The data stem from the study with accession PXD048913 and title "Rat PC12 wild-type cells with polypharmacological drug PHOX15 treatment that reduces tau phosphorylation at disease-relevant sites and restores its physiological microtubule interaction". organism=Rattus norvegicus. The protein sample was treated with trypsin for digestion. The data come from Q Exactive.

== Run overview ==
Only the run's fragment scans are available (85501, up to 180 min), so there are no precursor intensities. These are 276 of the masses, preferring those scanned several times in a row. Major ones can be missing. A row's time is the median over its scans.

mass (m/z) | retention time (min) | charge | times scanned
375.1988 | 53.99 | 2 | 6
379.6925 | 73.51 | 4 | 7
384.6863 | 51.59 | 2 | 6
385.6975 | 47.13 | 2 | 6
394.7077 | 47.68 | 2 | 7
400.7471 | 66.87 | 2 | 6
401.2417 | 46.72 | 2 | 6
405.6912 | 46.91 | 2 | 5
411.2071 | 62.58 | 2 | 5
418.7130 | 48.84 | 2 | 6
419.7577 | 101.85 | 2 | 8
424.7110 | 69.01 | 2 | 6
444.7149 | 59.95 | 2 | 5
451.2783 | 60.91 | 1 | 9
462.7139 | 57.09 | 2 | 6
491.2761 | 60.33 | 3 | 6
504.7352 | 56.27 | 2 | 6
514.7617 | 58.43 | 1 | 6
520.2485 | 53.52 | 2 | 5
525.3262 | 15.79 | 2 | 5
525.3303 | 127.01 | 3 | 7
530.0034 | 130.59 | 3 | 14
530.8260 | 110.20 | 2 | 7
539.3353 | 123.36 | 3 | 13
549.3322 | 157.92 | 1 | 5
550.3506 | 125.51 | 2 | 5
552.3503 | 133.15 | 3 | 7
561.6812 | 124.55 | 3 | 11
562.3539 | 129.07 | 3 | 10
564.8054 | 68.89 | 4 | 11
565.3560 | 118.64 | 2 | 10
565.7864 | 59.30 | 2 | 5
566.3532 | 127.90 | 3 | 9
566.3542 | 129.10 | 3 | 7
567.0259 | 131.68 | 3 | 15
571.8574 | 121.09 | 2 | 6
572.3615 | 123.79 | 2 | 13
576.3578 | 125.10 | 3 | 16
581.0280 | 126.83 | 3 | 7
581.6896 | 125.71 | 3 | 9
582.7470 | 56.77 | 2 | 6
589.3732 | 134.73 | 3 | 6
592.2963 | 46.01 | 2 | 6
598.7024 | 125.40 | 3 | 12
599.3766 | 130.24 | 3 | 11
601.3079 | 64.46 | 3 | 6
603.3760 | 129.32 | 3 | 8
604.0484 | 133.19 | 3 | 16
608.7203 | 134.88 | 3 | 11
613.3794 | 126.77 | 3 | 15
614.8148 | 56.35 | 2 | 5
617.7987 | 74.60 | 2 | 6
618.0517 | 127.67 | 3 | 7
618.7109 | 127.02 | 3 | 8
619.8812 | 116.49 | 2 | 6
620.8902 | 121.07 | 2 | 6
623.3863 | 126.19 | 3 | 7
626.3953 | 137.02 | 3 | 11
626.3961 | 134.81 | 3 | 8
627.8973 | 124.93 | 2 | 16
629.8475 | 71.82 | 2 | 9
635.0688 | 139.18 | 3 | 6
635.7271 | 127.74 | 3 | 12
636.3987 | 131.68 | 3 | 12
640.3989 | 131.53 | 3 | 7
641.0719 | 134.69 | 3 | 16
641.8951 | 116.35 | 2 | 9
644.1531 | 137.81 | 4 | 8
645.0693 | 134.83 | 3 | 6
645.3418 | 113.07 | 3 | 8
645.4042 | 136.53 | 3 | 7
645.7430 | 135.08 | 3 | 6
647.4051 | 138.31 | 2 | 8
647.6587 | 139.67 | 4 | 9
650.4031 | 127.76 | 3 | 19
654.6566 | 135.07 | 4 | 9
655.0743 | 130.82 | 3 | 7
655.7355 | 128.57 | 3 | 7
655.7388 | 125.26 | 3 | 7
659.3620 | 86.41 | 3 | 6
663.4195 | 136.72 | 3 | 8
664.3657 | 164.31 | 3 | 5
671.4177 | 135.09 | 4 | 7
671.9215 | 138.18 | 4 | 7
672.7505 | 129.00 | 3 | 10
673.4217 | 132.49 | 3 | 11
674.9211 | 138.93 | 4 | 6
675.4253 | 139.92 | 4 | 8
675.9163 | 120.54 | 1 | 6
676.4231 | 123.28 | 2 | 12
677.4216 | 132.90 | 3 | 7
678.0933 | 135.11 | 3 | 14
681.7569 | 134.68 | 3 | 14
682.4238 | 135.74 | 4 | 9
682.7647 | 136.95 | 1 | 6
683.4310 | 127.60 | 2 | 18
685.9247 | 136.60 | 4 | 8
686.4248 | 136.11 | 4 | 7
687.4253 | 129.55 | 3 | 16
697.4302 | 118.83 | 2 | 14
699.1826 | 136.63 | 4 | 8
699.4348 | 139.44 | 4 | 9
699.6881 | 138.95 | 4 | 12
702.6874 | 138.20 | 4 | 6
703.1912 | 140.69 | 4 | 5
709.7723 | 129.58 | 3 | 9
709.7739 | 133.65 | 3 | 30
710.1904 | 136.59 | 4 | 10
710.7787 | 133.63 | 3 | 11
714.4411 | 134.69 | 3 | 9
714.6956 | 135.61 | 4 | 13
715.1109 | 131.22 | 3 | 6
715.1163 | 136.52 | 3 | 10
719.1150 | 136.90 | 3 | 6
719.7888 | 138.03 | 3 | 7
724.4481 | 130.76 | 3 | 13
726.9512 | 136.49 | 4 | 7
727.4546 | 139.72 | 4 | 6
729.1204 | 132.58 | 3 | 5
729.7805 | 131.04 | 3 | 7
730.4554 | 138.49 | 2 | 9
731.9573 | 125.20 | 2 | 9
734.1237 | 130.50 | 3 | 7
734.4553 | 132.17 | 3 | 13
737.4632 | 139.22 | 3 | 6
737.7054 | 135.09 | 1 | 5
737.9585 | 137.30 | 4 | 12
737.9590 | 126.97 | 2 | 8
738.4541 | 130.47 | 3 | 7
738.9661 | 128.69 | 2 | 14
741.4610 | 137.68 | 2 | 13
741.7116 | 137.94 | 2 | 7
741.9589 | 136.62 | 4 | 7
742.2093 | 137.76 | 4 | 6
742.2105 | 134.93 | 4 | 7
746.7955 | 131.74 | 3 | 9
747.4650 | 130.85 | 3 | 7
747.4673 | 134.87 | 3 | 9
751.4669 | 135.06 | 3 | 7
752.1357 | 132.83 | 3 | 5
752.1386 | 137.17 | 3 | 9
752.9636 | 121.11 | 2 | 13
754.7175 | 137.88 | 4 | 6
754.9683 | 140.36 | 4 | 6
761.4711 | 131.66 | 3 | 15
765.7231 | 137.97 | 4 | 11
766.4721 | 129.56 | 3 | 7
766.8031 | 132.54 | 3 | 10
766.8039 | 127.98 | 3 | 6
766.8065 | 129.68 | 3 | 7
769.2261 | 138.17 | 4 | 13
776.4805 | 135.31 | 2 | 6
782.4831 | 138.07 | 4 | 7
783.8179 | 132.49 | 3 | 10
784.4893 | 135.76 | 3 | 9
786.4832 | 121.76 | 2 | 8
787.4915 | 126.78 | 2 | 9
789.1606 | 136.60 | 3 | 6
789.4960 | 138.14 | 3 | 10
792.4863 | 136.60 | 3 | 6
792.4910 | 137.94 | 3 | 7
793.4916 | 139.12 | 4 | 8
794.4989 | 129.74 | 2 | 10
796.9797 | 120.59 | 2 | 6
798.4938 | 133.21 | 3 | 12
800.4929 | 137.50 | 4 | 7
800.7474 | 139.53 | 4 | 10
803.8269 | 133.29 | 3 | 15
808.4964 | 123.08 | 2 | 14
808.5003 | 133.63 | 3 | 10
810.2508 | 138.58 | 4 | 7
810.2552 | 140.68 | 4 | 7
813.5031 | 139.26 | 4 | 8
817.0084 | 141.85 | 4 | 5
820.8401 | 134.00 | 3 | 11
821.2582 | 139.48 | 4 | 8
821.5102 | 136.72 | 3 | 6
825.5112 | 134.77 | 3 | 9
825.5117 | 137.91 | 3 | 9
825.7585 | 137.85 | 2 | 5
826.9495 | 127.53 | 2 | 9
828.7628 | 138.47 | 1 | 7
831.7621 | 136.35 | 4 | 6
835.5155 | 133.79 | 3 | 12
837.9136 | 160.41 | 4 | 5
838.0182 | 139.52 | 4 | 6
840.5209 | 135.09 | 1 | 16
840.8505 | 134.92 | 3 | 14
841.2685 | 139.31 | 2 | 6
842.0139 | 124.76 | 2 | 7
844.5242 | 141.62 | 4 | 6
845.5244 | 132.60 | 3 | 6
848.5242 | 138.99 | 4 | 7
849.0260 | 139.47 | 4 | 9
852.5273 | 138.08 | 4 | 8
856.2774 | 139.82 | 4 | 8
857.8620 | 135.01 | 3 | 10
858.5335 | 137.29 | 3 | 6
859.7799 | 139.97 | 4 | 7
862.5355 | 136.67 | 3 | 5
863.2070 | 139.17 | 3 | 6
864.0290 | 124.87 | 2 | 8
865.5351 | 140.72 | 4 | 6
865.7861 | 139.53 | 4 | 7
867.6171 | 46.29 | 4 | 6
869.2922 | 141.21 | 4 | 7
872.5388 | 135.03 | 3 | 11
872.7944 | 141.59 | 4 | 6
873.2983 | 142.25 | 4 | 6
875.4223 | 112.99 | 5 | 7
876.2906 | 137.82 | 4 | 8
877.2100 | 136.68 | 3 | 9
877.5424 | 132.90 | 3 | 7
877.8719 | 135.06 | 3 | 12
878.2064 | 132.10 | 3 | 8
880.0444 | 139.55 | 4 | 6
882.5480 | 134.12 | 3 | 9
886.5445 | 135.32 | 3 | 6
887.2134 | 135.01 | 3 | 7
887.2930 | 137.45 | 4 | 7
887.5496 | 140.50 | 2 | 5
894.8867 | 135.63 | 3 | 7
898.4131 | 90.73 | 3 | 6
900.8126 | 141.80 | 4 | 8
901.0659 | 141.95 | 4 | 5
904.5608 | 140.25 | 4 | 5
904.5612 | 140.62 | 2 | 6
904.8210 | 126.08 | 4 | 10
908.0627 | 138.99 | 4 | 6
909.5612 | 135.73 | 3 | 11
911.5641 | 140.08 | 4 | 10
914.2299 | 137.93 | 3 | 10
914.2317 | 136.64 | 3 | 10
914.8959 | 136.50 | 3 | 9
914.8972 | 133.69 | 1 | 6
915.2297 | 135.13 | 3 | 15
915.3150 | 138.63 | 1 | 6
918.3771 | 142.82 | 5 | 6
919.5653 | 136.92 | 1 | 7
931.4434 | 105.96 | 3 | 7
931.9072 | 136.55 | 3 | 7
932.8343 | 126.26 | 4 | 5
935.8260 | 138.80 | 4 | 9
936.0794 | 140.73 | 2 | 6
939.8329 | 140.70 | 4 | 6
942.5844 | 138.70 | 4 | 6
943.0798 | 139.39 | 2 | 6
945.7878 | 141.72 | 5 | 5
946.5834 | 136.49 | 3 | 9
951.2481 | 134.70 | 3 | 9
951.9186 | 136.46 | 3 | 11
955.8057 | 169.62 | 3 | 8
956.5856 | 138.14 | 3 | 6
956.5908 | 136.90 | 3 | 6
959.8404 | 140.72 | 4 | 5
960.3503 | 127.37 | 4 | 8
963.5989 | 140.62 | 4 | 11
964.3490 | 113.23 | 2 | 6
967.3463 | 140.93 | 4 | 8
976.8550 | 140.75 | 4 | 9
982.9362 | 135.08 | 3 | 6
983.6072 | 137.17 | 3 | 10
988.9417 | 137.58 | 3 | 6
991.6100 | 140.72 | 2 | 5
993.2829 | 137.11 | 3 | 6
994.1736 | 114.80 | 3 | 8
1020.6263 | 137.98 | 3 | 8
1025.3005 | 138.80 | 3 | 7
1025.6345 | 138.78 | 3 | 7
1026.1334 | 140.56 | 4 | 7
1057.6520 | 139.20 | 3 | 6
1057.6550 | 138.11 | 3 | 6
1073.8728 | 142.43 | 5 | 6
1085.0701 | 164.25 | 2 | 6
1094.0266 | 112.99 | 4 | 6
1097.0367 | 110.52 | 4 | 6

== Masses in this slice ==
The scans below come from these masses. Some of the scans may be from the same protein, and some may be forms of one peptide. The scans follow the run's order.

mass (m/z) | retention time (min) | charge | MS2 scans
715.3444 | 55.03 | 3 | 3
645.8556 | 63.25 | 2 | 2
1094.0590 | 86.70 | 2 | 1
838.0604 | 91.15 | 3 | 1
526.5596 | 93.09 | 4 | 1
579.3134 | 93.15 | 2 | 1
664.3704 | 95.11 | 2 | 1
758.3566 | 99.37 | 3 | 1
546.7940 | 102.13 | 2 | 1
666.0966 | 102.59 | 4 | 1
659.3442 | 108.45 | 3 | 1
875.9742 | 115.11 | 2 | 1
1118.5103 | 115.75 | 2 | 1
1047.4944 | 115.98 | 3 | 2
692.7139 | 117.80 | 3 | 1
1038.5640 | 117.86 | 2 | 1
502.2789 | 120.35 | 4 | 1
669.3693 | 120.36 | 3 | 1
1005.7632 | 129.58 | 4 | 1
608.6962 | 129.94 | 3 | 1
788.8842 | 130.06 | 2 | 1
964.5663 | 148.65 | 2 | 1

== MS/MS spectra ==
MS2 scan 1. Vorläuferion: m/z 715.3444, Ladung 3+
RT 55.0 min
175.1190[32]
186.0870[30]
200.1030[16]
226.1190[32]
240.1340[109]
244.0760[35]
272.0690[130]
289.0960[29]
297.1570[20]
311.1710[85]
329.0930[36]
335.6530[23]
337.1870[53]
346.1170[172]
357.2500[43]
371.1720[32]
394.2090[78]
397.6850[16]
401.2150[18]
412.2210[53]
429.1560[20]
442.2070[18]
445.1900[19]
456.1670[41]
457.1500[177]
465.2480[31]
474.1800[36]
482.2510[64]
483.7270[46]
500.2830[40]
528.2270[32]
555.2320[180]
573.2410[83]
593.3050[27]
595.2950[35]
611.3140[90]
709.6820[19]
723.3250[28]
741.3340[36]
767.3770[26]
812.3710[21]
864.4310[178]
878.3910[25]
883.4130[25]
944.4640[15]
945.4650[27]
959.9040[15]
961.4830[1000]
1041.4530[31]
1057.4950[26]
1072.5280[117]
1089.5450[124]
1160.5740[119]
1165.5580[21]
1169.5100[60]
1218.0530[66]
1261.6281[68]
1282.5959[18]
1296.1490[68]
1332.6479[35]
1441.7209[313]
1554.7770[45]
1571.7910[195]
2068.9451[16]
Top hit: QC[Carbamidomethyl]GQVPAAATAQPPTAHGPER
Conf.: 0.90
Other candidates: n/a
From: BAG family molecular chaperone regulator 3 (Bag3, A6IA08)
Marked peaks: y1 175.1190 | GQ internal 186.0870 | AQ internal 200.1030 | QP internal 226.1190 | PAA internal 240.1340 | b2-NH3 272.0690 | b2 289.0960 | AQP internal 297.1570 | PAAA internal 311.1710 | b3-NH3 329.0930 | b3 346.1170 | AQPP internal 394.2090 | y3 401.2150 | PAAAT internal 412.2210 | b4-H2O 456.1670 | b4-NH3 457.1500 | b4 474.1800 | b5-H2O 555.2320 | b5 573.2410 | y5 595.2950 | b7-H2O 723.3250 | b7 741.3340 | y7 767.3770 | b8 812.3710 | y8 864.4310 | b9 883.4130 | y9-NH3 944.4640 | y9 961.4830 | y10 1089.5450 | y11 1160.5740 | y12 1261.6281 | y16-NH3 1554.7770 | y16 1571.7910

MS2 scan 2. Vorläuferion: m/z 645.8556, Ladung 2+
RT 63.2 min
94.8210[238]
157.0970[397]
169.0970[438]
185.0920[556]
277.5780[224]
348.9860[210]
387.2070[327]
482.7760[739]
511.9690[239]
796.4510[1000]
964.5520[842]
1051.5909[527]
Top hit: AAPSPAPAEAAPLK
Conf.: 0.60
Other candidates: something else, probability 0.40
From: a variant or close relative of BAG family molecular chaperone regulator 3 (Bag3, A6IA08), if the peptide is right
Marked peaks: PS-CO internal 157.0970 | AP internal 169.0970 | PS internal 185.0920 | y10++ 482.7760 | y8 796.4510 | y10 964.5520 | y11 1051.5909

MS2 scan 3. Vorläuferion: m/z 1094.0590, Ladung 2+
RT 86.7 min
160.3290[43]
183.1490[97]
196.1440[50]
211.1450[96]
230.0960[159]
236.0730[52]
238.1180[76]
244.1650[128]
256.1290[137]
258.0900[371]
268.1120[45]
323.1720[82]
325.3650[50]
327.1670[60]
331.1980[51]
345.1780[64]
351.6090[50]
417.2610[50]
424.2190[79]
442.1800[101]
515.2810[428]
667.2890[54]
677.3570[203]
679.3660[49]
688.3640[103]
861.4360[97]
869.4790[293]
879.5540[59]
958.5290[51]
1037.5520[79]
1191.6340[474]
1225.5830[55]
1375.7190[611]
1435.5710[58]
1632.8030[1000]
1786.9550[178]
Top hit: VSSAPIPC[Carbamidomethyl]PSPGPAPSAVPSSPK
Conf.: 0.90
Other candidates: n/a
From: BAG family molecular chaperone regulator 3 (Bag3, A6IA08)
Marked peaks: PI-CO internal 183.1490 | PI internal 211.1450 | PC[Carbamidomethyl]-CO internal 230.0960 | y2 244.1650 | b3-H2O 256.1290 | PC[Carbamidomethyl] internal 258.0900 | PGPA internal 323.1720 | b4-H2O 327.1670 | y3 331.1980 | b4 345.1780 | b5-H2O 424.2190 | y5 515.2810 | y15++ 688.3640 | y9 869.4790 | y11 1037.5520 | y13 1191.6340 | y15 1375.7190 | y17 1632.8030

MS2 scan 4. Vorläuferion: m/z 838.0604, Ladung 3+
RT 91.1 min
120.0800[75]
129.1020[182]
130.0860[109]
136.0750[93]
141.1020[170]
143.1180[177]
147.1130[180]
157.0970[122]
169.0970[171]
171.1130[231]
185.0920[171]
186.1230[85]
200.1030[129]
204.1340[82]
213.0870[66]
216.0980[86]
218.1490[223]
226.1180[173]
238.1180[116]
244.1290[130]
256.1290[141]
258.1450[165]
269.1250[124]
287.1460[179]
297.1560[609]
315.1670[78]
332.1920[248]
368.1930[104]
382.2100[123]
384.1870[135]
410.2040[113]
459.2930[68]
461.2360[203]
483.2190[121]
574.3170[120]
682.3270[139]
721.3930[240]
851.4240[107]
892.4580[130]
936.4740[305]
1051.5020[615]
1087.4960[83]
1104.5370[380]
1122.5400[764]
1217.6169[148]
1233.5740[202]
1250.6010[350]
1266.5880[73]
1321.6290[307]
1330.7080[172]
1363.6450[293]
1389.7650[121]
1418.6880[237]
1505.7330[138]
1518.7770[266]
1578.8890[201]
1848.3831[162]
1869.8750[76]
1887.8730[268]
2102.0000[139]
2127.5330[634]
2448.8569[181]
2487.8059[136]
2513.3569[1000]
Top hit: [Gln->pyro-Glu]-QNAISQPASGNTFSHHSMVSMLGK
Conf.: 0.60
Other candidates: something else, probability 0.40
From: Ubiquitin associated protein 2-like (Ubap2l, A0A8I5ZUK2), if the peptide is right
Marked peaks: imm F 120.0800 | y1-H2O 129.1020 | y1-NH3 130.0860 | y1 147.1130 | y2-H2O 186.1230 | y2 204.1340 | a3 269.1250 | a4 382.2100 | b4 410.2040 | y18-H2O 1869.8750 | y18 1887.8730
Another precursor seems to contribute: GLSPAQADSQFLENAK, charge 2, m/z 838.42; its peaks: b2 171.1130 | y2 218.1490 | b3 258.1450 | y3 332.1920 | y4 461.2360 | y5 574.3170 | y6 721.3930 | y8 936.4740 | y9 1051.5020 | y10 1122.5400 | y11 1250.6010 | y13 1418.6880 | y14 1505.7330

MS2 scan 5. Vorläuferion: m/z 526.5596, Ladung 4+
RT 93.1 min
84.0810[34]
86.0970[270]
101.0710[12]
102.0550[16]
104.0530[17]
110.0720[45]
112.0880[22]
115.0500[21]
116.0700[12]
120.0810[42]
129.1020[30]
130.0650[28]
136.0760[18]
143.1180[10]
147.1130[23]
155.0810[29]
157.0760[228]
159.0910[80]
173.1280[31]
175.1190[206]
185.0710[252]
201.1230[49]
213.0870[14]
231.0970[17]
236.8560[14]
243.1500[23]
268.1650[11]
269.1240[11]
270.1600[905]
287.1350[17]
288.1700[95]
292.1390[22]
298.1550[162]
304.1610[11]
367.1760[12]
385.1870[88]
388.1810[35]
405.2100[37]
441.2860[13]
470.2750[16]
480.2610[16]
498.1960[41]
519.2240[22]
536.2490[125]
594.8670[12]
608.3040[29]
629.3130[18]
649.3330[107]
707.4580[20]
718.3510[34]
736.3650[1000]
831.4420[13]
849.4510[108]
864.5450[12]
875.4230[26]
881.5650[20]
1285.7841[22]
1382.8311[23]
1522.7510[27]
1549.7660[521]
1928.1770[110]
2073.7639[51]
Top hit: PGLAGPDLPPGHIPIQVIRR
Conf.: 0.90
Other candidates: n/a
From: BAG family molecular chaperone regulator 3 (Bag3, A6IA08)
Marked peaks: imm L/I 86.0970 | imm Q 101.0710 | imm H 110.0720 | imm R-NH3 112.0880 | b2 155.0810 | y1 175.1190 | b3 268.1650 | y7++ 441.2860 | y10++ 594.8670 | b7 608.3040 | y7-NH3 864.5450 | y7 881.5650 | y11 1285.7841 | y12 1382.8311

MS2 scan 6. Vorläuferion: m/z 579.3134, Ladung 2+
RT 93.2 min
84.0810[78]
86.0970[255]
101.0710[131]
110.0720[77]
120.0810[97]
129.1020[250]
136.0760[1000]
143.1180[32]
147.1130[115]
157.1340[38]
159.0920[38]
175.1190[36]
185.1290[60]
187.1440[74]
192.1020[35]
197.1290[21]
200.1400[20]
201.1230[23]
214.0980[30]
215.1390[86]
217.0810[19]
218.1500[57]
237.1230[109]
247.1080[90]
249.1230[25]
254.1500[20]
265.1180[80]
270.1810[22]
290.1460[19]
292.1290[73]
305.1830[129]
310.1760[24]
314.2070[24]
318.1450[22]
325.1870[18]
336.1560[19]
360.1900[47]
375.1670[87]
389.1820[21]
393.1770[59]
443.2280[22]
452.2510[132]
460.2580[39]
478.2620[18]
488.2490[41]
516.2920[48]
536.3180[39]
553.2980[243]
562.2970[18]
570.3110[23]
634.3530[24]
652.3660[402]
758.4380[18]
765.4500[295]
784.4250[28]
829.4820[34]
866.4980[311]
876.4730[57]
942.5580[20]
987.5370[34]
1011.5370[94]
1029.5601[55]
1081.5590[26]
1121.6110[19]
Top hit: GAYTLVTFSAK
Conf.: 0.99
Other candidates: n/a
From: Lysosomal alpha-glucosidase (Gaa, Q6P7A9)
Marked peaks: imm K-NH3 84.0810 | imm L/I 86.0970 | a2 101.0710 | imm F 120.0810 | y1-H2O 129.1020 | imm Y 136.0760 | y1 147.1130 | TL-CO internal 187.1440 | TL-H2O internal 197.1290 | y2-H2O 200.1400 | y2-NH3 201.1230 | TL internal 215.1390 | y2 218.1500 | YT-CO internal 237.1230 | YT-H2O internal 247.1080 | TF internal 249.1230 | YT internal 265.1180 | b3 292.1290 | y3 305.1830 | TLV internal 314.2070 | AYT-H2O internal 318.1450 | AYT internal 336.1560 | b4-H2O 375.1670 | b4 393.1770 | y4 452.2510 | b5-H2O 488.2490 | y5 553.2980 | parent-H2O++ 570.3110 | y6-H2O 634.3530 | y6 652.3660 | y7 765.4500 | y8 866.4980 | y9 1029.5601

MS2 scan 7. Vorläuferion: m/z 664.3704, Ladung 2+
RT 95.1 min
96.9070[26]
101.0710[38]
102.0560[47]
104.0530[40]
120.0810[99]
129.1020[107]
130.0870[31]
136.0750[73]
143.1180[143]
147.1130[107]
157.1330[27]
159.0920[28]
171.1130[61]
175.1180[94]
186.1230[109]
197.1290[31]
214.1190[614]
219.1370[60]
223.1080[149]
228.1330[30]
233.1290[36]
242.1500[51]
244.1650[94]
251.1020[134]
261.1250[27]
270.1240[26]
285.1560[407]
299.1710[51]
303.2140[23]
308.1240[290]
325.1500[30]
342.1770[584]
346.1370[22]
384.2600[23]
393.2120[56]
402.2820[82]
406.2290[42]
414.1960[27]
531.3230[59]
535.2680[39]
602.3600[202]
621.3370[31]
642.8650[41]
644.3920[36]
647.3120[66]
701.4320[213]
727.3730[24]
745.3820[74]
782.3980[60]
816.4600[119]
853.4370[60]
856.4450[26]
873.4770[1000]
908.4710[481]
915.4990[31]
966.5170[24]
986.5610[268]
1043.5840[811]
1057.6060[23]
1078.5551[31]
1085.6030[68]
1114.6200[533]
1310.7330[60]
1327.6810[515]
Top hit: [Carbamyl]-GIAGLGDVAEVRK
Conf.: 0.85
Other candidates: something else, probability 0.15
From: Glycogen phosphorylase, brain form (Pygb, P53534)
Marked peaks: imm E 102.0560 | y1-H2O 129.1020 | y1-NH3 130.0870 | GL-CO internal 143.1180 | y1 147.1130 | GL internal 171.1130 | a2 186.1230 | b2 214.1190 | GLG internal 228.1330 | IAG internal 242.1500 | b3 285.1560 | AGLG internal 299.1710 | y2 303.2140 | b4 342.1770 | y3 402.2820 | y4 531.3230 | y5 602.3600 | y6 701.4320 | y7 816.4600 | y8-NH3 856.4450 | y8 873.4770 | y9 986.5610 | y10 1043.5840 | y11 1114.6200

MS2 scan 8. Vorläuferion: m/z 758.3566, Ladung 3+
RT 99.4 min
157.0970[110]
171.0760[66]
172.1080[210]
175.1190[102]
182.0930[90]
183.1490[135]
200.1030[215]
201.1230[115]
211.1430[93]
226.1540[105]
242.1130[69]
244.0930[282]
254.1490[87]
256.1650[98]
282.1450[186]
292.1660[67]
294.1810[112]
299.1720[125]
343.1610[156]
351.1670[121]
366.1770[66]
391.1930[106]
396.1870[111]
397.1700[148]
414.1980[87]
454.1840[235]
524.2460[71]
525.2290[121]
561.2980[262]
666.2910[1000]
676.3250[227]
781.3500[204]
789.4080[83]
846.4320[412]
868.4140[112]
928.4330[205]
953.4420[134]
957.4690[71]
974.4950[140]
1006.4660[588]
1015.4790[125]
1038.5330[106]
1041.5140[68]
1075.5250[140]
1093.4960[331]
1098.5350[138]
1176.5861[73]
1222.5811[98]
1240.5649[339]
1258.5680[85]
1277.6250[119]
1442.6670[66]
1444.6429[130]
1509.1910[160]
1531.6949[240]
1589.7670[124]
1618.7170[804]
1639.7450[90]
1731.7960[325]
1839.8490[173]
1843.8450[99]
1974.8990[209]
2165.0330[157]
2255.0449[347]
Top hit: QAVDQISSGFFSPKDPDC[Carbamidomethyl]FK
Conf.: 0.99
Other candidates: n/a
From: Glycogen phosphorylase, brain form (Pygb, P53534)
Marked peaks: a2 172.1080 | b2-H2O 182.0930 | b2 200.1030 | IS internal 201.1230 | PK internal 226.1540 | DQ internal 244.0930 | b3-NH3 282.1450 | y2 294.1810 | b3 299.1720 | VDQ internal 343.1610 | b4-H2O 396.1870 | b4-NH3 397.1700 | b4 414.1980 | b5-H2O 524.2460 | b5-NH3 525.2290 | y5 666.2910 | b9-H2O 868.4140 | y8 1006.4660 | b10-H2O 1015.4790 | y9 1093.4960 | y10 1240.5649 | y12 1444.6429 | y13 1531.6949 | b15-H2O 1589.7670 | y14 1618.7170 | y15 1731.7960 | y17 1974.8990

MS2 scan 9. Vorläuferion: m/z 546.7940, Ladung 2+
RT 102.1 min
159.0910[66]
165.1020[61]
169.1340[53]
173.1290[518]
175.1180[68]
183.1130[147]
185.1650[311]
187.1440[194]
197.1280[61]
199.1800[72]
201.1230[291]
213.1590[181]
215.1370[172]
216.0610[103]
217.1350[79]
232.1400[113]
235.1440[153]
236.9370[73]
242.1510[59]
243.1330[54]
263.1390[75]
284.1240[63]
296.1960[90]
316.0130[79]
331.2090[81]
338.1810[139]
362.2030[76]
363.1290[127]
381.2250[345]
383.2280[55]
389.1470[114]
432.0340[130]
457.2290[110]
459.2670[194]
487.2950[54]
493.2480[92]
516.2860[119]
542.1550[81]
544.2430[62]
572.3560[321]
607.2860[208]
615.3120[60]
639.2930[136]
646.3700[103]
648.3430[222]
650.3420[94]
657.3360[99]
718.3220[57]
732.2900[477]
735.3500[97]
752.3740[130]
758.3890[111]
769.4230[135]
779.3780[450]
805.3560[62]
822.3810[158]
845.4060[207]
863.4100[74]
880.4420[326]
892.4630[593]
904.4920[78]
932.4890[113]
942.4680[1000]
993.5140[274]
Top hit: VTLMEQLMK
Conf.: 0.98
Other candidates: n/a
From: RCG40012, isoform CRA_a (Pgm2l1, A6I6M0)
Marked peaks: a2 173.1290 | b2-H2O 183.1130 | b2 201.1230 | b3-H2O 296.1960 | MEQ internal 389.1470 | y5 648.3430 | y6 779.3780 | y7 892.4630 | y8 993.5140
Another precursor seems to contribute: FKLPPGEYVLVPSTFEPHK, charge 4, m/z 547.05; its peaks: y3 381.2250 | y5 657.3360 | b7 769.4230 | b8 932.4890 | y8 942.4680

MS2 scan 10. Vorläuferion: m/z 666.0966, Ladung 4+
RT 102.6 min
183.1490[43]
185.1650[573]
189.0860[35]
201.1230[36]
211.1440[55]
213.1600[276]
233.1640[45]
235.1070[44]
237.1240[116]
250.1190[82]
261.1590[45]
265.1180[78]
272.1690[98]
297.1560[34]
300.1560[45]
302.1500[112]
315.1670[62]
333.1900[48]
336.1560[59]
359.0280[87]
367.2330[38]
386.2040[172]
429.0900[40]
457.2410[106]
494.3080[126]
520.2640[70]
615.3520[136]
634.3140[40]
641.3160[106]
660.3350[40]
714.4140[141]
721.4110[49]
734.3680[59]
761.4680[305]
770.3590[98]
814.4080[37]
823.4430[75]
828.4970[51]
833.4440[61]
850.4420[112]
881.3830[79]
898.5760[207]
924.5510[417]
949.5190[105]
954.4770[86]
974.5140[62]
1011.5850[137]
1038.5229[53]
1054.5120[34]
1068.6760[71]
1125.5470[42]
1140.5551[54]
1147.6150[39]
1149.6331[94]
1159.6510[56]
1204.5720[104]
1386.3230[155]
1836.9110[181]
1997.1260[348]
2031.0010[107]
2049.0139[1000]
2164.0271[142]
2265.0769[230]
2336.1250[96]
Top hit: IVLATDPDADRLAVAELQENGHWK
Conf.: 0.90
Other candidates: n/a
From: RCG40012, isoform CRA_a (Pgm2l1, A6I6M0)
Marked peaks: a2 185.1650 | b2 213.1600 | VAE internal 300.1560 | y2 333.1900 | y5 641.3160 | y6 770.3590 | y7-NH3 881.3830 | y9 1140.5551 | y16 1836.9110 | y18-H2O 2031.0010 | y18 2049.0139 | y19 2164.0271 | y20 2265.0769 | y21 2336.1250

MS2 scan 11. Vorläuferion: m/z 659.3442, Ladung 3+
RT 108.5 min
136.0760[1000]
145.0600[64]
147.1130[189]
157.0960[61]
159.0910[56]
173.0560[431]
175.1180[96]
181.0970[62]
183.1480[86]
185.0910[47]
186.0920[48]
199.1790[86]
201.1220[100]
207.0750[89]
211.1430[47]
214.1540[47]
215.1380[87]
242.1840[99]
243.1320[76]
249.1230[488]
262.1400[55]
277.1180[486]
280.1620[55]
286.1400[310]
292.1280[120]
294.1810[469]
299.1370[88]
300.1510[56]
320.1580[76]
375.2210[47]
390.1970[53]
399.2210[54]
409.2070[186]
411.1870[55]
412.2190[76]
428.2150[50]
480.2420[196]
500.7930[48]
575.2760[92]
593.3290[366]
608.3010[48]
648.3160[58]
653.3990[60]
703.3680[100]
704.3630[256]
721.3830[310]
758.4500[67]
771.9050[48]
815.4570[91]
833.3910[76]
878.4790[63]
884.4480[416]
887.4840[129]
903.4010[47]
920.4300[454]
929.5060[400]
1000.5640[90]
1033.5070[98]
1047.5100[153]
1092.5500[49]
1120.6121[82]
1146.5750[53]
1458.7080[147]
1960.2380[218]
Top hit: FEIKPSINYYQLADFK
Conf.: 0.99
Other candidates: n/a
From: Rnaset2 protein (Rnaset2, B5DF79)
Marked peaks: imm Y 136.0760 | y1 147.1130 | PS-CO internal 157.0960 | PS internal 185.0910 | SI internal 201.1220 | EI-CO internal 215.1380 | IK internal 242.1840 | EI internal 243.1320 | a2 249.1230 | b2 277.1180 | YQ internal 292.1280 | y2 294.1810 | b3 390.1970 | y3 409.2070 | PSIN internal 412.2190 | QLAD internal 428.2150 | y4 480.2420 | PSINY internal 575.2760 | y5 593.3290 | y6-H2O 703.3680 | y6-NH3 704.3630 | y6 721.3830 | b7 815.4570 | y7 884.4480 | b8 929.5060 | y8 1047.5100 | y12 1458.7080

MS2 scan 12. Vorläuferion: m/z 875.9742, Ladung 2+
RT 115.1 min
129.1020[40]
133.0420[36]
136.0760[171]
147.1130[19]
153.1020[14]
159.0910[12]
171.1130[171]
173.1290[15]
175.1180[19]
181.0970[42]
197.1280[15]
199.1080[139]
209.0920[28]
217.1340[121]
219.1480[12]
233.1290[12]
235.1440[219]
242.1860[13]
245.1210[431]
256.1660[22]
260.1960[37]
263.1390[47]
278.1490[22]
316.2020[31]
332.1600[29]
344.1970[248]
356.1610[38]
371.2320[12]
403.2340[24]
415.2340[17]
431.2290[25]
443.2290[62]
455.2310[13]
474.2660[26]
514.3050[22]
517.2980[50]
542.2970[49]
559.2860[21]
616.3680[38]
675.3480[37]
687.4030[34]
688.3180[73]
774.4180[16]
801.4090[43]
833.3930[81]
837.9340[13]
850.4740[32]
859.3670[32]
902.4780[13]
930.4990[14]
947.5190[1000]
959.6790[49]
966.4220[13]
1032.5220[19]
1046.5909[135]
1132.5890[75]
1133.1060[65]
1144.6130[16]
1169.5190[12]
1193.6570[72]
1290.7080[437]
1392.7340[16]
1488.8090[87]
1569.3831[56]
Top hit: YVPTPFVPYAVQELK
Conf.: 0.99
Other candidates: n/a
From: RCG40012, isoform CRA_a (Pgm2l1, A6I6M0)
Marked peaks: y1-H2O 129.1020 | imm Y 136.0760 | y1 147.1130 | AV internal 171.1130 | PT-H2O internal 181.0970 | VP internal 197.1280 | PT internal 199.1080 | a2 235.1440 | y2-H2O 242.1860 | y2 260.1960 | b2 263.1390 | PYA internal 332.1600 | PFV internal 344.1970 | y3-H2O 371.2320 | VPYA internal 431.2290 | b4-H2O 443.2290 | y8++ 474.2660 | y4 517.2980 | PTPFV internal 542.2970 | PYAVQ internal 559.2860 | y5 616.3680 | PFVPYA internal 675.3480 | y6 687.4030 | y7 850.4740 | y8-NH3 930.4990 | y8 947.5190 | y9 1046.5909 | y10 1193.6570 | y11 1290.7080 | y13 1488.8090

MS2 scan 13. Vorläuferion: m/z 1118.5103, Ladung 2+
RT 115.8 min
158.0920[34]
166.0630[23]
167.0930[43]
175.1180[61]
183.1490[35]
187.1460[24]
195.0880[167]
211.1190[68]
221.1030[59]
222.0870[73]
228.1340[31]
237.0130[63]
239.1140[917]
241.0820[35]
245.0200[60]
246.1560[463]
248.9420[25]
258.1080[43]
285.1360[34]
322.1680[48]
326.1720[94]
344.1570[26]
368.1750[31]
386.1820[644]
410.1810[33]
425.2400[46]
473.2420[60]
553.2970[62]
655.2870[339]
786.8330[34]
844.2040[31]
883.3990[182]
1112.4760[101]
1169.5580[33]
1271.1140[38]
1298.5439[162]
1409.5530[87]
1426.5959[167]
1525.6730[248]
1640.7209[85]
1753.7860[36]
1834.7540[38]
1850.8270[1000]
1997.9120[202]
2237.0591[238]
Top hit: THFPLDVQWNDLDYMDAR
Conf.: 0.99
Other candidates: n/a
From: Lysosomal alpha-glucosidase (Gaa, Q6P7A9)
Marked peaks: y1-NH3 158.0920 | y1 175.1180 | a2 211.1190 | b2-H2O 221.1030 | VQ internal 228.1340 | b2 239.1140 | y2 246.1560 | HF internal 285.1360 | PLD internal 326.1720 | y3-NH3 344.1570 | b3-H2O 368.1750 | b3 386.1820 | PLDV internal 425.2400 | FPLD internal 473.2420 | PLDVQ internal 553.2970 | y5 655.2870 | y7 883.3990 | y9 1112.4760 | y10 1298.5439 | y11 1426.5959 | y12 1525.6730 | y14 1753.7860 | y15 1850.8270 | y16 1997.9120

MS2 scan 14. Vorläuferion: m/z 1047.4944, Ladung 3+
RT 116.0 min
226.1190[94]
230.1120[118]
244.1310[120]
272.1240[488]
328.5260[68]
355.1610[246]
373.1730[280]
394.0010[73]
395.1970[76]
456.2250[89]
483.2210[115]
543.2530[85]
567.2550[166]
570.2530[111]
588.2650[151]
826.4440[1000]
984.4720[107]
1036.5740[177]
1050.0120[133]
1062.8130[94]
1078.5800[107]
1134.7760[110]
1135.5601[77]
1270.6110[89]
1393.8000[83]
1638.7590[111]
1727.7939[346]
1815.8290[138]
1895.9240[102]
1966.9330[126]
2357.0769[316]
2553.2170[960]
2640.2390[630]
Top hit: [Acetyl]-SAATQSPVMQMASGNGASDRDPLPPGWEIK
Conf.: 0.90
Other candidates: n/a
From: BAG family molecular chaperone regulator 3 (Bag3, A6IA08)
Marked peaks: TQ internal 230.1120 | a3 244.1310 | b3 272.1240 | b4-H2O 355.1610 | b4 373.1730 | PVMQ internal 456.2250 | b5-H2O 483.2210 | PPGWE internal 567.2550 | b6-H2O 570.2530 | b6 588.2650 | y7 826.4440 | y9 1036.5740 | y18 1895.9240 | y19 1966.9330 | y22 2357.0769 | y24 2553.2170 | y25 2640.2390

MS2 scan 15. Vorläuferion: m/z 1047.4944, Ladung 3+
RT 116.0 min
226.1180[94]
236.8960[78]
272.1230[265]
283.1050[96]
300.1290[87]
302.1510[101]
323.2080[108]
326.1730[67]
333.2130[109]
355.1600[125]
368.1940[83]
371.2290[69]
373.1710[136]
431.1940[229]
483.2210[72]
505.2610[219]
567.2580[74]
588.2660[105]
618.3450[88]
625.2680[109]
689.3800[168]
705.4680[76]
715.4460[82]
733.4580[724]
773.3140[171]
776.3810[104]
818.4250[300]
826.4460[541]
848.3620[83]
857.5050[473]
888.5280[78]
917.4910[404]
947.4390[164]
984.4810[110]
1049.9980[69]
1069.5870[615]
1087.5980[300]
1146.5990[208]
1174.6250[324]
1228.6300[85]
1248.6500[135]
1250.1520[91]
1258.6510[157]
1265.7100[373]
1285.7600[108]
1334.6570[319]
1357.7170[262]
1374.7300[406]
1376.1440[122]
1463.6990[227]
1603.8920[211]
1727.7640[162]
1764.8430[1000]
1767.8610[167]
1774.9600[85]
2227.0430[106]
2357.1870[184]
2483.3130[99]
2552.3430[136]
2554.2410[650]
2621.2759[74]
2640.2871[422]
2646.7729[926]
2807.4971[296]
Same precursor as scan 14 and at about the same time. The peaks in common include that scan's b3, b4, b6, y7 and y25.
Top hit: [Acetyl]-SAATQSPVMQMASGNGASDRDPLPPGWEIK
Conf.: 0.60
Other candidates: something else, probability 0.40
From: BAG family molecular chaperone regulator 3 (Bag3, A6IA08), if the peptide is right
Marked peaks: b3 272.1230 | b4-H2O 355.1600 | y3-H2O 371.2290 | b4 373.1710 | b5-H2O 483.2210 | b6 588.2660 | y7 826.4460 | y26-NH3++ 1376.1440 | y25 2640.2871
Another precursor seems to contribute: QGNIDNPPKTPLVPGFEC[Carbamidomethyl]SGIVEALGDSVK, charge 3, m/z 1046.86; its peaks: b3 300.1290 | y3 333.2130 | y5 505.2610 | y6 618.3450 | y7 689.3800 | y8 818.4250 | y9 917.4910 | y11 1087.5980 | y12 1174.6250 | y13 1334.6570 | b13 1374.7300 | y14 1463.6990 | y17 1764.8430

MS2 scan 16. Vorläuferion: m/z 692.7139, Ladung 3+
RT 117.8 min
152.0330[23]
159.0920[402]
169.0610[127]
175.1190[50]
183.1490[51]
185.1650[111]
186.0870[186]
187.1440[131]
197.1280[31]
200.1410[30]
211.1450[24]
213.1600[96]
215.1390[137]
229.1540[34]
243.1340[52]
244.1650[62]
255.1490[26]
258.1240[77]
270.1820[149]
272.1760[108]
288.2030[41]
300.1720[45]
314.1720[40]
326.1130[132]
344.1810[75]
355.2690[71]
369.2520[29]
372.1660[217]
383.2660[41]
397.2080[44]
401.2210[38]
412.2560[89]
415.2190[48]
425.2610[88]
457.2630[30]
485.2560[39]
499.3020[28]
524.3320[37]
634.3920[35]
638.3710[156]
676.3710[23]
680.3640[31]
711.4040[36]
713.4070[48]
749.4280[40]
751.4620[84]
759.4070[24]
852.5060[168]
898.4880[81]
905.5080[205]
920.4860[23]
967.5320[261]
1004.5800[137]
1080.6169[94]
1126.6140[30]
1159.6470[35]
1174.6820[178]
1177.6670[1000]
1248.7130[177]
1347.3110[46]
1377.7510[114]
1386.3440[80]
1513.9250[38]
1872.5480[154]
Top hit: GQWLTLEAPLDTINVHLR
Conf.: 0.99
Other candidates: n/a
From: Lysosomal alpha-glucosidase (Gaa, Q6P7A9)
Marked peaks: imm W 159.0920 | b2-NH3 169.0610 | y1 175.1190 | PL-CO internal 183.1490 | b2 186.0870 | LT-CO internal 187.1440 | LT-H2O internal 197.1280 | PL internal 211.1450 | LT internal 215.1390 | LE internal 243.1340 | WL-CO internal 272.1760 | y2 288.2030 | WL internal 300.1720 | LEA internal 314.1720 | TLE internal 344.1810 | b3 372.1660 | APLD internal 397.2080 | WLT internal 401.2210 | TLEA internal 415.2190 | y3 425.2610 | LTLE internal 457.2630 | b4 485.2560 | y4 524.3320 | y5 638.3710 | y12-H2O++ 680.3640 | y6 751.4620 | y7 852.5060 | y8 967.5320 | y9 1080.6169 | y10-H2O 1159.6470 | y10 1177.6670 | y11 1248.7130 | y12 1377.7510

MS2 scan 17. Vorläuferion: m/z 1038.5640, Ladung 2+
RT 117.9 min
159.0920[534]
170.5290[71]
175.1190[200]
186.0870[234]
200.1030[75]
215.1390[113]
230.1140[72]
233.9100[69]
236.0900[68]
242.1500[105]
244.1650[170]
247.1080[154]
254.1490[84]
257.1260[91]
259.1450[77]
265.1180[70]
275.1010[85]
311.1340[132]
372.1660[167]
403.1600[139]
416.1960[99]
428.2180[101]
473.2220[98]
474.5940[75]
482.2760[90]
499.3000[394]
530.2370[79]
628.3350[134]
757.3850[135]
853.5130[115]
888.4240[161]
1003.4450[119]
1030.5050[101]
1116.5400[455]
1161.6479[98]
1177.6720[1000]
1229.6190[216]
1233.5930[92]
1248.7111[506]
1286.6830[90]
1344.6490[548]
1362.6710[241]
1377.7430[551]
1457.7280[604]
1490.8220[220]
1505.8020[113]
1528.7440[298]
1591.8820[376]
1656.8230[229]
The same neutral mass as scan 16, in a different charge state and at about the same time. Shared peaks include scan 16's b2, b3, y1, y10, y11 and y12.
Top hit: GQWLTLEAPLDTINVHLR
Conf.: 0.90
Other candidates: n/a
From: Lysosomal alpha-glucosidase (Gaa, Q6P7A9)
Marked peaks: imm W 159.0920 | y1 175.1190 | b2 186.0870 | b3 372.1660 | y10 1177.6720 | y11 1248.7111 | y12 1377.7430 | y13 1490.8220 | y14 1591.8820
Another precursor seems to contribute: EYQQALDILDMEEPINR, charge 2, m/z 1039.00; its peaks: y4 499.3000 | y6 757.3850 | y7 888.4240 | y8 1003.4450 | y9 1116.5400 | y10 1229.6190 | y11 1344.6490 | y12 1457.7280 | y14 1656.8230

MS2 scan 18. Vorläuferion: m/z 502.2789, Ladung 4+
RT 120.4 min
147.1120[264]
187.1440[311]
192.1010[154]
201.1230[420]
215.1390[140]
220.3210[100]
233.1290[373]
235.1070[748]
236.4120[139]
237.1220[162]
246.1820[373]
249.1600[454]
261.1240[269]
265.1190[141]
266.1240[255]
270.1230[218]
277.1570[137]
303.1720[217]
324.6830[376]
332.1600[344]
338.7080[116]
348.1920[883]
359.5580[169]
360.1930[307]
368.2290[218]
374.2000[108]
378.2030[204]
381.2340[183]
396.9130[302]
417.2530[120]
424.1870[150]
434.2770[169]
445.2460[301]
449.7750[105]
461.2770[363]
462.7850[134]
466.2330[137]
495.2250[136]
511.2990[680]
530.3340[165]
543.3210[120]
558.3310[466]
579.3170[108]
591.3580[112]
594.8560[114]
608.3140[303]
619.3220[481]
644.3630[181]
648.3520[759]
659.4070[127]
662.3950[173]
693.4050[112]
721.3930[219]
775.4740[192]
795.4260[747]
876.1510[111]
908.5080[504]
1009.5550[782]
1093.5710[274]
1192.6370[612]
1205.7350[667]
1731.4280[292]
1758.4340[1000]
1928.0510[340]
Top hit: YALLPYLYTLFHGAHVK
Conf.: 0.99
Other candidates: n/a
From: Lysosomal alpha-glucosidase (Gaa, Q6P7A9)
Marked peaks: y1 147.1120 | b2 235.1070 | y2 246.1820 | HGA internal 266.1240 | y6++ 324.6830 | b3 348.1920 | LYT-H2O internal 360.1930 | LYT internal 378.2030 | b4 461.2770 | y5 511.2990 | a5 530.3340 | b5 558.3310 | y6 648.3520 | b6 721.3930 | y7 795.4260 | y8 908.5080 | y9 1009.5550

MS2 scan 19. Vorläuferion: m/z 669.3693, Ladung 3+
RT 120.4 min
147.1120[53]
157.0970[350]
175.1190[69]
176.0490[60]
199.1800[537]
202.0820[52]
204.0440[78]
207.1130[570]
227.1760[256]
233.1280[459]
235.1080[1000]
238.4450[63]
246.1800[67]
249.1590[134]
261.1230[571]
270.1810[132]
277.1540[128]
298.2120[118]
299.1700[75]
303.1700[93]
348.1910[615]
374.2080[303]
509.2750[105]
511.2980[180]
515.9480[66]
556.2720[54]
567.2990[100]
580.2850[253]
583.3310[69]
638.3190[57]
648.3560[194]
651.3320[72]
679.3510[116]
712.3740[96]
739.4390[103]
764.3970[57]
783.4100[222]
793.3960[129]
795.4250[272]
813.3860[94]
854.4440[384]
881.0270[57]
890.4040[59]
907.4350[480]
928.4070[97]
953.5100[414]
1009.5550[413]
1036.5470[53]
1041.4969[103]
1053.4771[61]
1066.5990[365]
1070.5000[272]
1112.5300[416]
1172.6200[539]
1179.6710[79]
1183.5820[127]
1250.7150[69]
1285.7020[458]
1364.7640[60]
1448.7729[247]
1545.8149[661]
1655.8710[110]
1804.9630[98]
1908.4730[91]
Same neutral mass as scan 18, in a different charge state and at about the same time. Shared peaks include that scan's b2, b3, y1, y2, y5, y6, y7 and y9.
Top hit: YALLPYLYTLFHGAHVK
Conf.: 0.99
Other candidates: n/a
From: Lysosomal alpha-glucosidase (Gaa, Q6P7A9)
Marked peaks: y1 147.1120 | a2 207.1130 | b2 235.1080 | y2 246.1800 | ALL internal 298.2120 | b3 348.1910 | LPY internal 374.2080 | y5 511.2980 | PYLYT internal 638.3190 | y6 648.3560 | y7 795.4250 | y9 1009.5550 | y10 1172.6200 | y11 1285.7020 | y12 1448.7729 | y13 1545.8149

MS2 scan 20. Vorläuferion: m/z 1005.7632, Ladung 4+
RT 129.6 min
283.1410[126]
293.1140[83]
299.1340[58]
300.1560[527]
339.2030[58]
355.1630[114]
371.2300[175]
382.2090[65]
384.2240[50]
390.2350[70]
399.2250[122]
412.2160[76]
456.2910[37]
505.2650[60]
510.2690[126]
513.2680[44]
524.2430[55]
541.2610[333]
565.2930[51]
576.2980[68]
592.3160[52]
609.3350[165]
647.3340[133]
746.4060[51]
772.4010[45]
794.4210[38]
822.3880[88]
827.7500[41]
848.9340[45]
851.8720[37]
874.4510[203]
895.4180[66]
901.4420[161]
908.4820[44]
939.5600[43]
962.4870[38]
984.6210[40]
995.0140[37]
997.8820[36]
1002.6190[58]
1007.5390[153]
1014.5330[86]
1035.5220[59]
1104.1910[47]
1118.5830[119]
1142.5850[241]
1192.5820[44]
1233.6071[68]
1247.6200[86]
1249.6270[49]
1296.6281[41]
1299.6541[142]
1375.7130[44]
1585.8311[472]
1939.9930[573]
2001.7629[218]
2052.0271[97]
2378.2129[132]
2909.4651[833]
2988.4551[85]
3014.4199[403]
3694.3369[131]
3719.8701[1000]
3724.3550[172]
Top hit: AIDVPGQVQVYELQPSNLEPEQPLQEIMGAVAADKDK
Conf.: 0.90
Other candidates: n/a
From: BAG family molecular chaperone regulator 3 (Bag3, A6IA08)
Marked peaks: PGQ internal 283.1410 | PSN internal 299.1340 | b3 300.1560 | LQP internal 339.2030 | PEQ internal 355.1630 | a4 371.2300 | VPGQ internal 382.2090 | y3 390.2350 | b4 399.2250 | PSNL internal 412.2160 | y4 505.2650 | PGQVQ internal 510.2690 | PSNLE internal 541.2610 | y5 576.2980 | PGQVQV internal 609.3350 | y6 647.3340 | y7 746.4060 | y16-NH3++ 848.9340 | y9 874.4510 | b9 908.4820 | b10 1007.5390 | y11 1118.5830 | y12 1247.6200 | b12 1299.6541 | y13 1375.7130 | y15 1585.8311 | y18 1939.9930 | y19-NH3 2052.0271

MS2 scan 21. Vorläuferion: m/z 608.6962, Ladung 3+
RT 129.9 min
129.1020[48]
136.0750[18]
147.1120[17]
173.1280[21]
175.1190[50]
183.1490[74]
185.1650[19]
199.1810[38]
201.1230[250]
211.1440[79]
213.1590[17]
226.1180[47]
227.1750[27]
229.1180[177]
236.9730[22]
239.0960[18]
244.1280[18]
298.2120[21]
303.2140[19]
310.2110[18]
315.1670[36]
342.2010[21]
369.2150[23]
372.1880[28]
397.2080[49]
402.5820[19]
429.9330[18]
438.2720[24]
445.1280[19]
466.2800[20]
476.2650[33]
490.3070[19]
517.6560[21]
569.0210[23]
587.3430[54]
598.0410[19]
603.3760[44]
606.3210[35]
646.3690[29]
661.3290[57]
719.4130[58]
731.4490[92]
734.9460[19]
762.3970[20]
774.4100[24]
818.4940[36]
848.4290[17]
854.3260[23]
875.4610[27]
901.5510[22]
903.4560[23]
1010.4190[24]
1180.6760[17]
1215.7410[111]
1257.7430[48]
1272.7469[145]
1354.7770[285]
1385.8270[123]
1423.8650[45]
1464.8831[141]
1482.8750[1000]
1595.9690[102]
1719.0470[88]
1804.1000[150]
Top hit: DIIPLVLEFLRPDRK
Conf.: 0.99
Other candidates: n/a
From: Proteasome activator complex subunit 4 (Psme4, A0A0G2KAX0)
Marked peaks: y1-H2O 129.1020 | y1 147.1120 | IP-CO internal 183.1490 | LV-CO internal 185.1650 | II-CO internal 199.1810 | a2 201.1230 | IP internal 211.1440 | LV internal 213.1590 | II internal 227.1750 | b2 229.1180 | y2 303.2140 | PLV internal 310.2110 | b3 342.2010 | y7++ 466.2800 | y9++ 587.3430 | y10 1272.7469 | y11 1385.8270 | y12-H2O 1464.8831 | y12 1482.8750 | y13 1595.9690
Another precursor seems to contribute: RFDEILEASDGIMVAR, charge 3, m/z 607.98; its peaks: y1 175.1190 | y4 476.2650 | y6 646.3690 | b5 661.3290 | b6 774.4100 | y8 848.4290 | b7 903.4560

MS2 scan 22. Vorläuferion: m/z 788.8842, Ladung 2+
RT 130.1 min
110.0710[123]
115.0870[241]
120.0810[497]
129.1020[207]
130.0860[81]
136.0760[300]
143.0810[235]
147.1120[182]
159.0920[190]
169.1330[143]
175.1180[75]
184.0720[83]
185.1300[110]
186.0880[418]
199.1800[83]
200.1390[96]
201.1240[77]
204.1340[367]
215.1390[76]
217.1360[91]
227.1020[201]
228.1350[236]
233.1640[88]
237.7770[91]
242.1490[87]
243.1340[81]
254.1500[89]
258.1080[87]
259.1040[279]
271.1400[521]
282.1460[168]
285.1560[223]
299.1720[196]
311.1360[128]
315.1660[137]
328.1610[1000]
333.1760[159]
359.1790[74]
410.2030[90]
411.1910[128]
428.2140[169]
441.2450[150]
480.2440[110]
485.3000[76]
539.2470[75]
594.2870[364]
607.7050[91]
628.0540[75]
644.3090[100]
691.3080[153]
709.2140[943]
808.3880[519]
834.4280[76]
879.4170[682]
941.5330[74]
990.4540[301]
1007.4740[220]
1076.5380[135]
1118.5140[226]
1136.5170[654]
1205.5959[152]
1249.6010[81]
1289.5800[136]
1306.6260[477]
Top hit: [Carbamyl]-VQGLEQAVDNFEGK
Conf.: 0.85
Other candidates: something else, probability 0.15
From: BAG family molecular chaperone regulator 3 (Bag3, A6IA08)
Marked peaks: a1 115.0870 | imm F 120.0810 | y1-H2O 129.1020 | y1-NH3 130.0860 | b1 143.0810 | y1 147.1120 | QG internal 186.0880 | y2 204.1340 | LE-CO internal 215.1390 | LE internal 243.1340 | EQ internal 258.1080 | b2 271.1400 | QGL internal 299.1720 | b3-NH3 311.1360 | y3-H2O 315.1660 | b3 328.1610 | y3 333.1760 | QGLE internal 428.2140 | b4 441.2450 | y4 480.2440 | y5 594.2870 | y6-H2O 691.3080 | y7 808.3880 | y8 879.4170 | y9-NH3 990.4540 | y9 1007.4740 | y10-H2O 1118.5140 | y10 1136.5170 | y11 1249.6010 | y12 1306.6260

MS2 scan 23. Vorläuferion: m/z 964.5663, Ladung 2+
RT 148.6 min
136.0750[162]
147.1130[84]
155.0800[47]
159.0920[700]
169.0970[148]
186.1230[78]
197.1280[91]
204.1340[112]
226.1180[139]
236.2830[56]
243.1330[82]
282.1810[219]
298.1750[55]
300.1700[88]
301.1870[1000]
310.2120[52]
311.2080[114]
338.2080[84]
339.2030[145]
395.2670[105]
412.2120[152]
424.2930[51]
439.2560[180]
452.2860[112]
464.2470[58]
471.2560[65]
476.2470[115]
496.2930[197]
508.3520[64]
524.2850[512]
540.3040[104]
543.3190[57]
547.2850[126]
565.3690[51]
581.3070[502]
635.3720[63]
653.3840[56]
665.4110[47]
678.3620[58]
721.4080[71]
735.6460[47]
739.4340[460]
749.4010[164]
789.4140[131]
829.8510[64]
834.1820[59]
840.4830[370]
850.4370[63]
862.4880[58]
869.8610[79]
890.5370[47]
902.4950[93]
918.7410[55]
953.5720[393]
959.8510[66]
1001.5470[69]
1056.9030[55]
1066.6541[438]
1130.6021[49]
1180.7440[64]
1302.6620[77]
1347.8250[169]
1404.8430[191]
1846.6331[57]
Top hit: [Gln->pyro-Glu]-QLLWGPALLITPVLEPGK
Conf.: 0.99
Other candidates: n/a
From: Lysosomal alpha-glucosidase (Gaa, Q6P7A9)
Marked peaks: y1 147.1130 | GP internal 155.0800 | imm W 159.0920 | PA internal 169.0970 | y2-H2O 186.1230 | a2 197.1280 | y2 204.1340 | GPA internal 226.1180 | LE internal 243.1330 | PAL internal 282.1810 | TPV internal 298.1750 | LW internal 300.1700 | y3 301.1870 | a3 310.2120 | b3 338.2080 | GPAL internal 339.2030 | PALL internal 395.2670 | PVLE internal 439.2560 | a4 496.2930 | PALLI internal 508.3520 | b4 524.2850 | y5 543.3190 | b5 581.3070 | y13-H2O++ 665.4110 | b6 678.3620 | a7 721.4080 | y7 739.4340 | b7 749.4010 | y8 840.4830 | b8 862.4880 | y9 953.5720 | y10 1066.6541 | y13 1347.8250 | y14 1404.8430

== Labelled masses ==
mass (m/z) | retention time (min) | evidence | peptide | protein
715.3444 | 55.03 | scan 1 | QC[Carbamidomethyl]GQVPAAATAQPPTAHGPER | Bag3
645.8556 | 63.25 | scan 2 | AAPSPAPAEAAPLK (uncertain) | a variant or close relative of Bag3, if the peptide is right
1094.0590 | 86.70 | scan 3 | VSSAPIPC[Carbamidomethyl]PSPGPAPSAVPSSPK | Bag3
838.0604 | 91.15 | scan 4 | [Gln->pyro-Glu]-QNAISQPASGNTFSHHSMVSMLGK (uncertain) | Ubap2l, if the peptide is right
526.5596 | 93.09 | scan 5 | PGLAGPDLPPGHIPIQVIRR | Bag3
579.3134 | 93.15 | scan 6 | GAYTLVTFSAK | Gaa
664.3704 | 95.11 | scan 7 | [Carbamyl]-GIAGLGDVAEVRK | Pygb
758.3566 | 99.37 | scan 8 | QAVDQISSGFFSPKDPDC[Carbamidomethyl]FK | Pygb
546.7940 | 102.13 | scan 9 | VTLMEQLMK | Pgm2l1
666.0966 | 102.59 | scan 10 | IVLATDPDADRLAVAELQENGHWK | Pgm2l1
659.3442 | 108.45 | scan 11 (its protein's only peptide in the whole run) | FEIKPSINYYQLADFK | Rnaset2 (rests on one peptide)
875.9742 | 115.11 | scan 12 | YVPTPFVPYAVQELK | Pgm2l1
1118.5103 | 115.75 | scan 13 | THFPLDVQWNDLDYMDAR | Gaa
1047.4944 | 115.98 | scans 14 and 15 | [Acetyl]-SAATQSPVMQMASGNGASDRDPLPPGWEIK | Bag3
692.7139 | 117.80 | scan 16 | GQWLTLEAPLDTINVHLR | Gaa
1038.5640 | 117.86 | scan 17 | GQWLTLEAPLDTINVHLR | Gaa
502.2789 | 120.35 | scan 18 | YALLPYLYTLFHGAHVK | Gaa
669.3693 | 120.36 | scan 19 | YALLPYLYTLFHGAHVK | Gaa
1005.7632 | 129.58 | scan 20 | AIDVPGQVQVYELQPSNLEPEQPLQEIMGAVAADKDK | Bag3
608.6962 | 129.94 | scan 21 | DIIPLVLEFLRPDRK | Psme4
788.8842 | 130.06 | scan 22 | [Carbamyl]-VQGLEQAVDNFEGK | Bag3
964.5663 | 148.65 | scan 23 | [Gln->pyro-Glu]-QLLWGPALLITPVLEPGK | Gaa

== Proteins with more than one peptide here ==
- Scans 1, 3, 5, 14, 20 and 22: 6 peptides of BAG family molecular chaperone regulator 3 (Bag3, A6IA08). These scans cover residues 2-31, 153-173, 327-346, 368-390, 434-447 and 500-536 of its 574 residues. Scans 2 and 15 may belong here too.
- Scans 6, 13, 16, 17, 18, 19 and 23: 5 peptides of Lysosomal alpha-glucosidase (Gaa, Q6P7A9). These scans cover residues 394-411, 703-719, 743-760, 803-820 and 872-882 of its 953 residues.
- Scans 7 and 8: 2 peptides of Glycogen phosphorylase, brain form (Pygb, P53534). These scans cover residues 18-30 and 741-760 of its 838 residues.
- Scans 9, 10 and 12: 3 peptides of RCG40012, isoform CRA_a (Pgm2l1, A6I6M0). These scans cover residues 151-165, 327-350 and 468-476 of its 621 residues.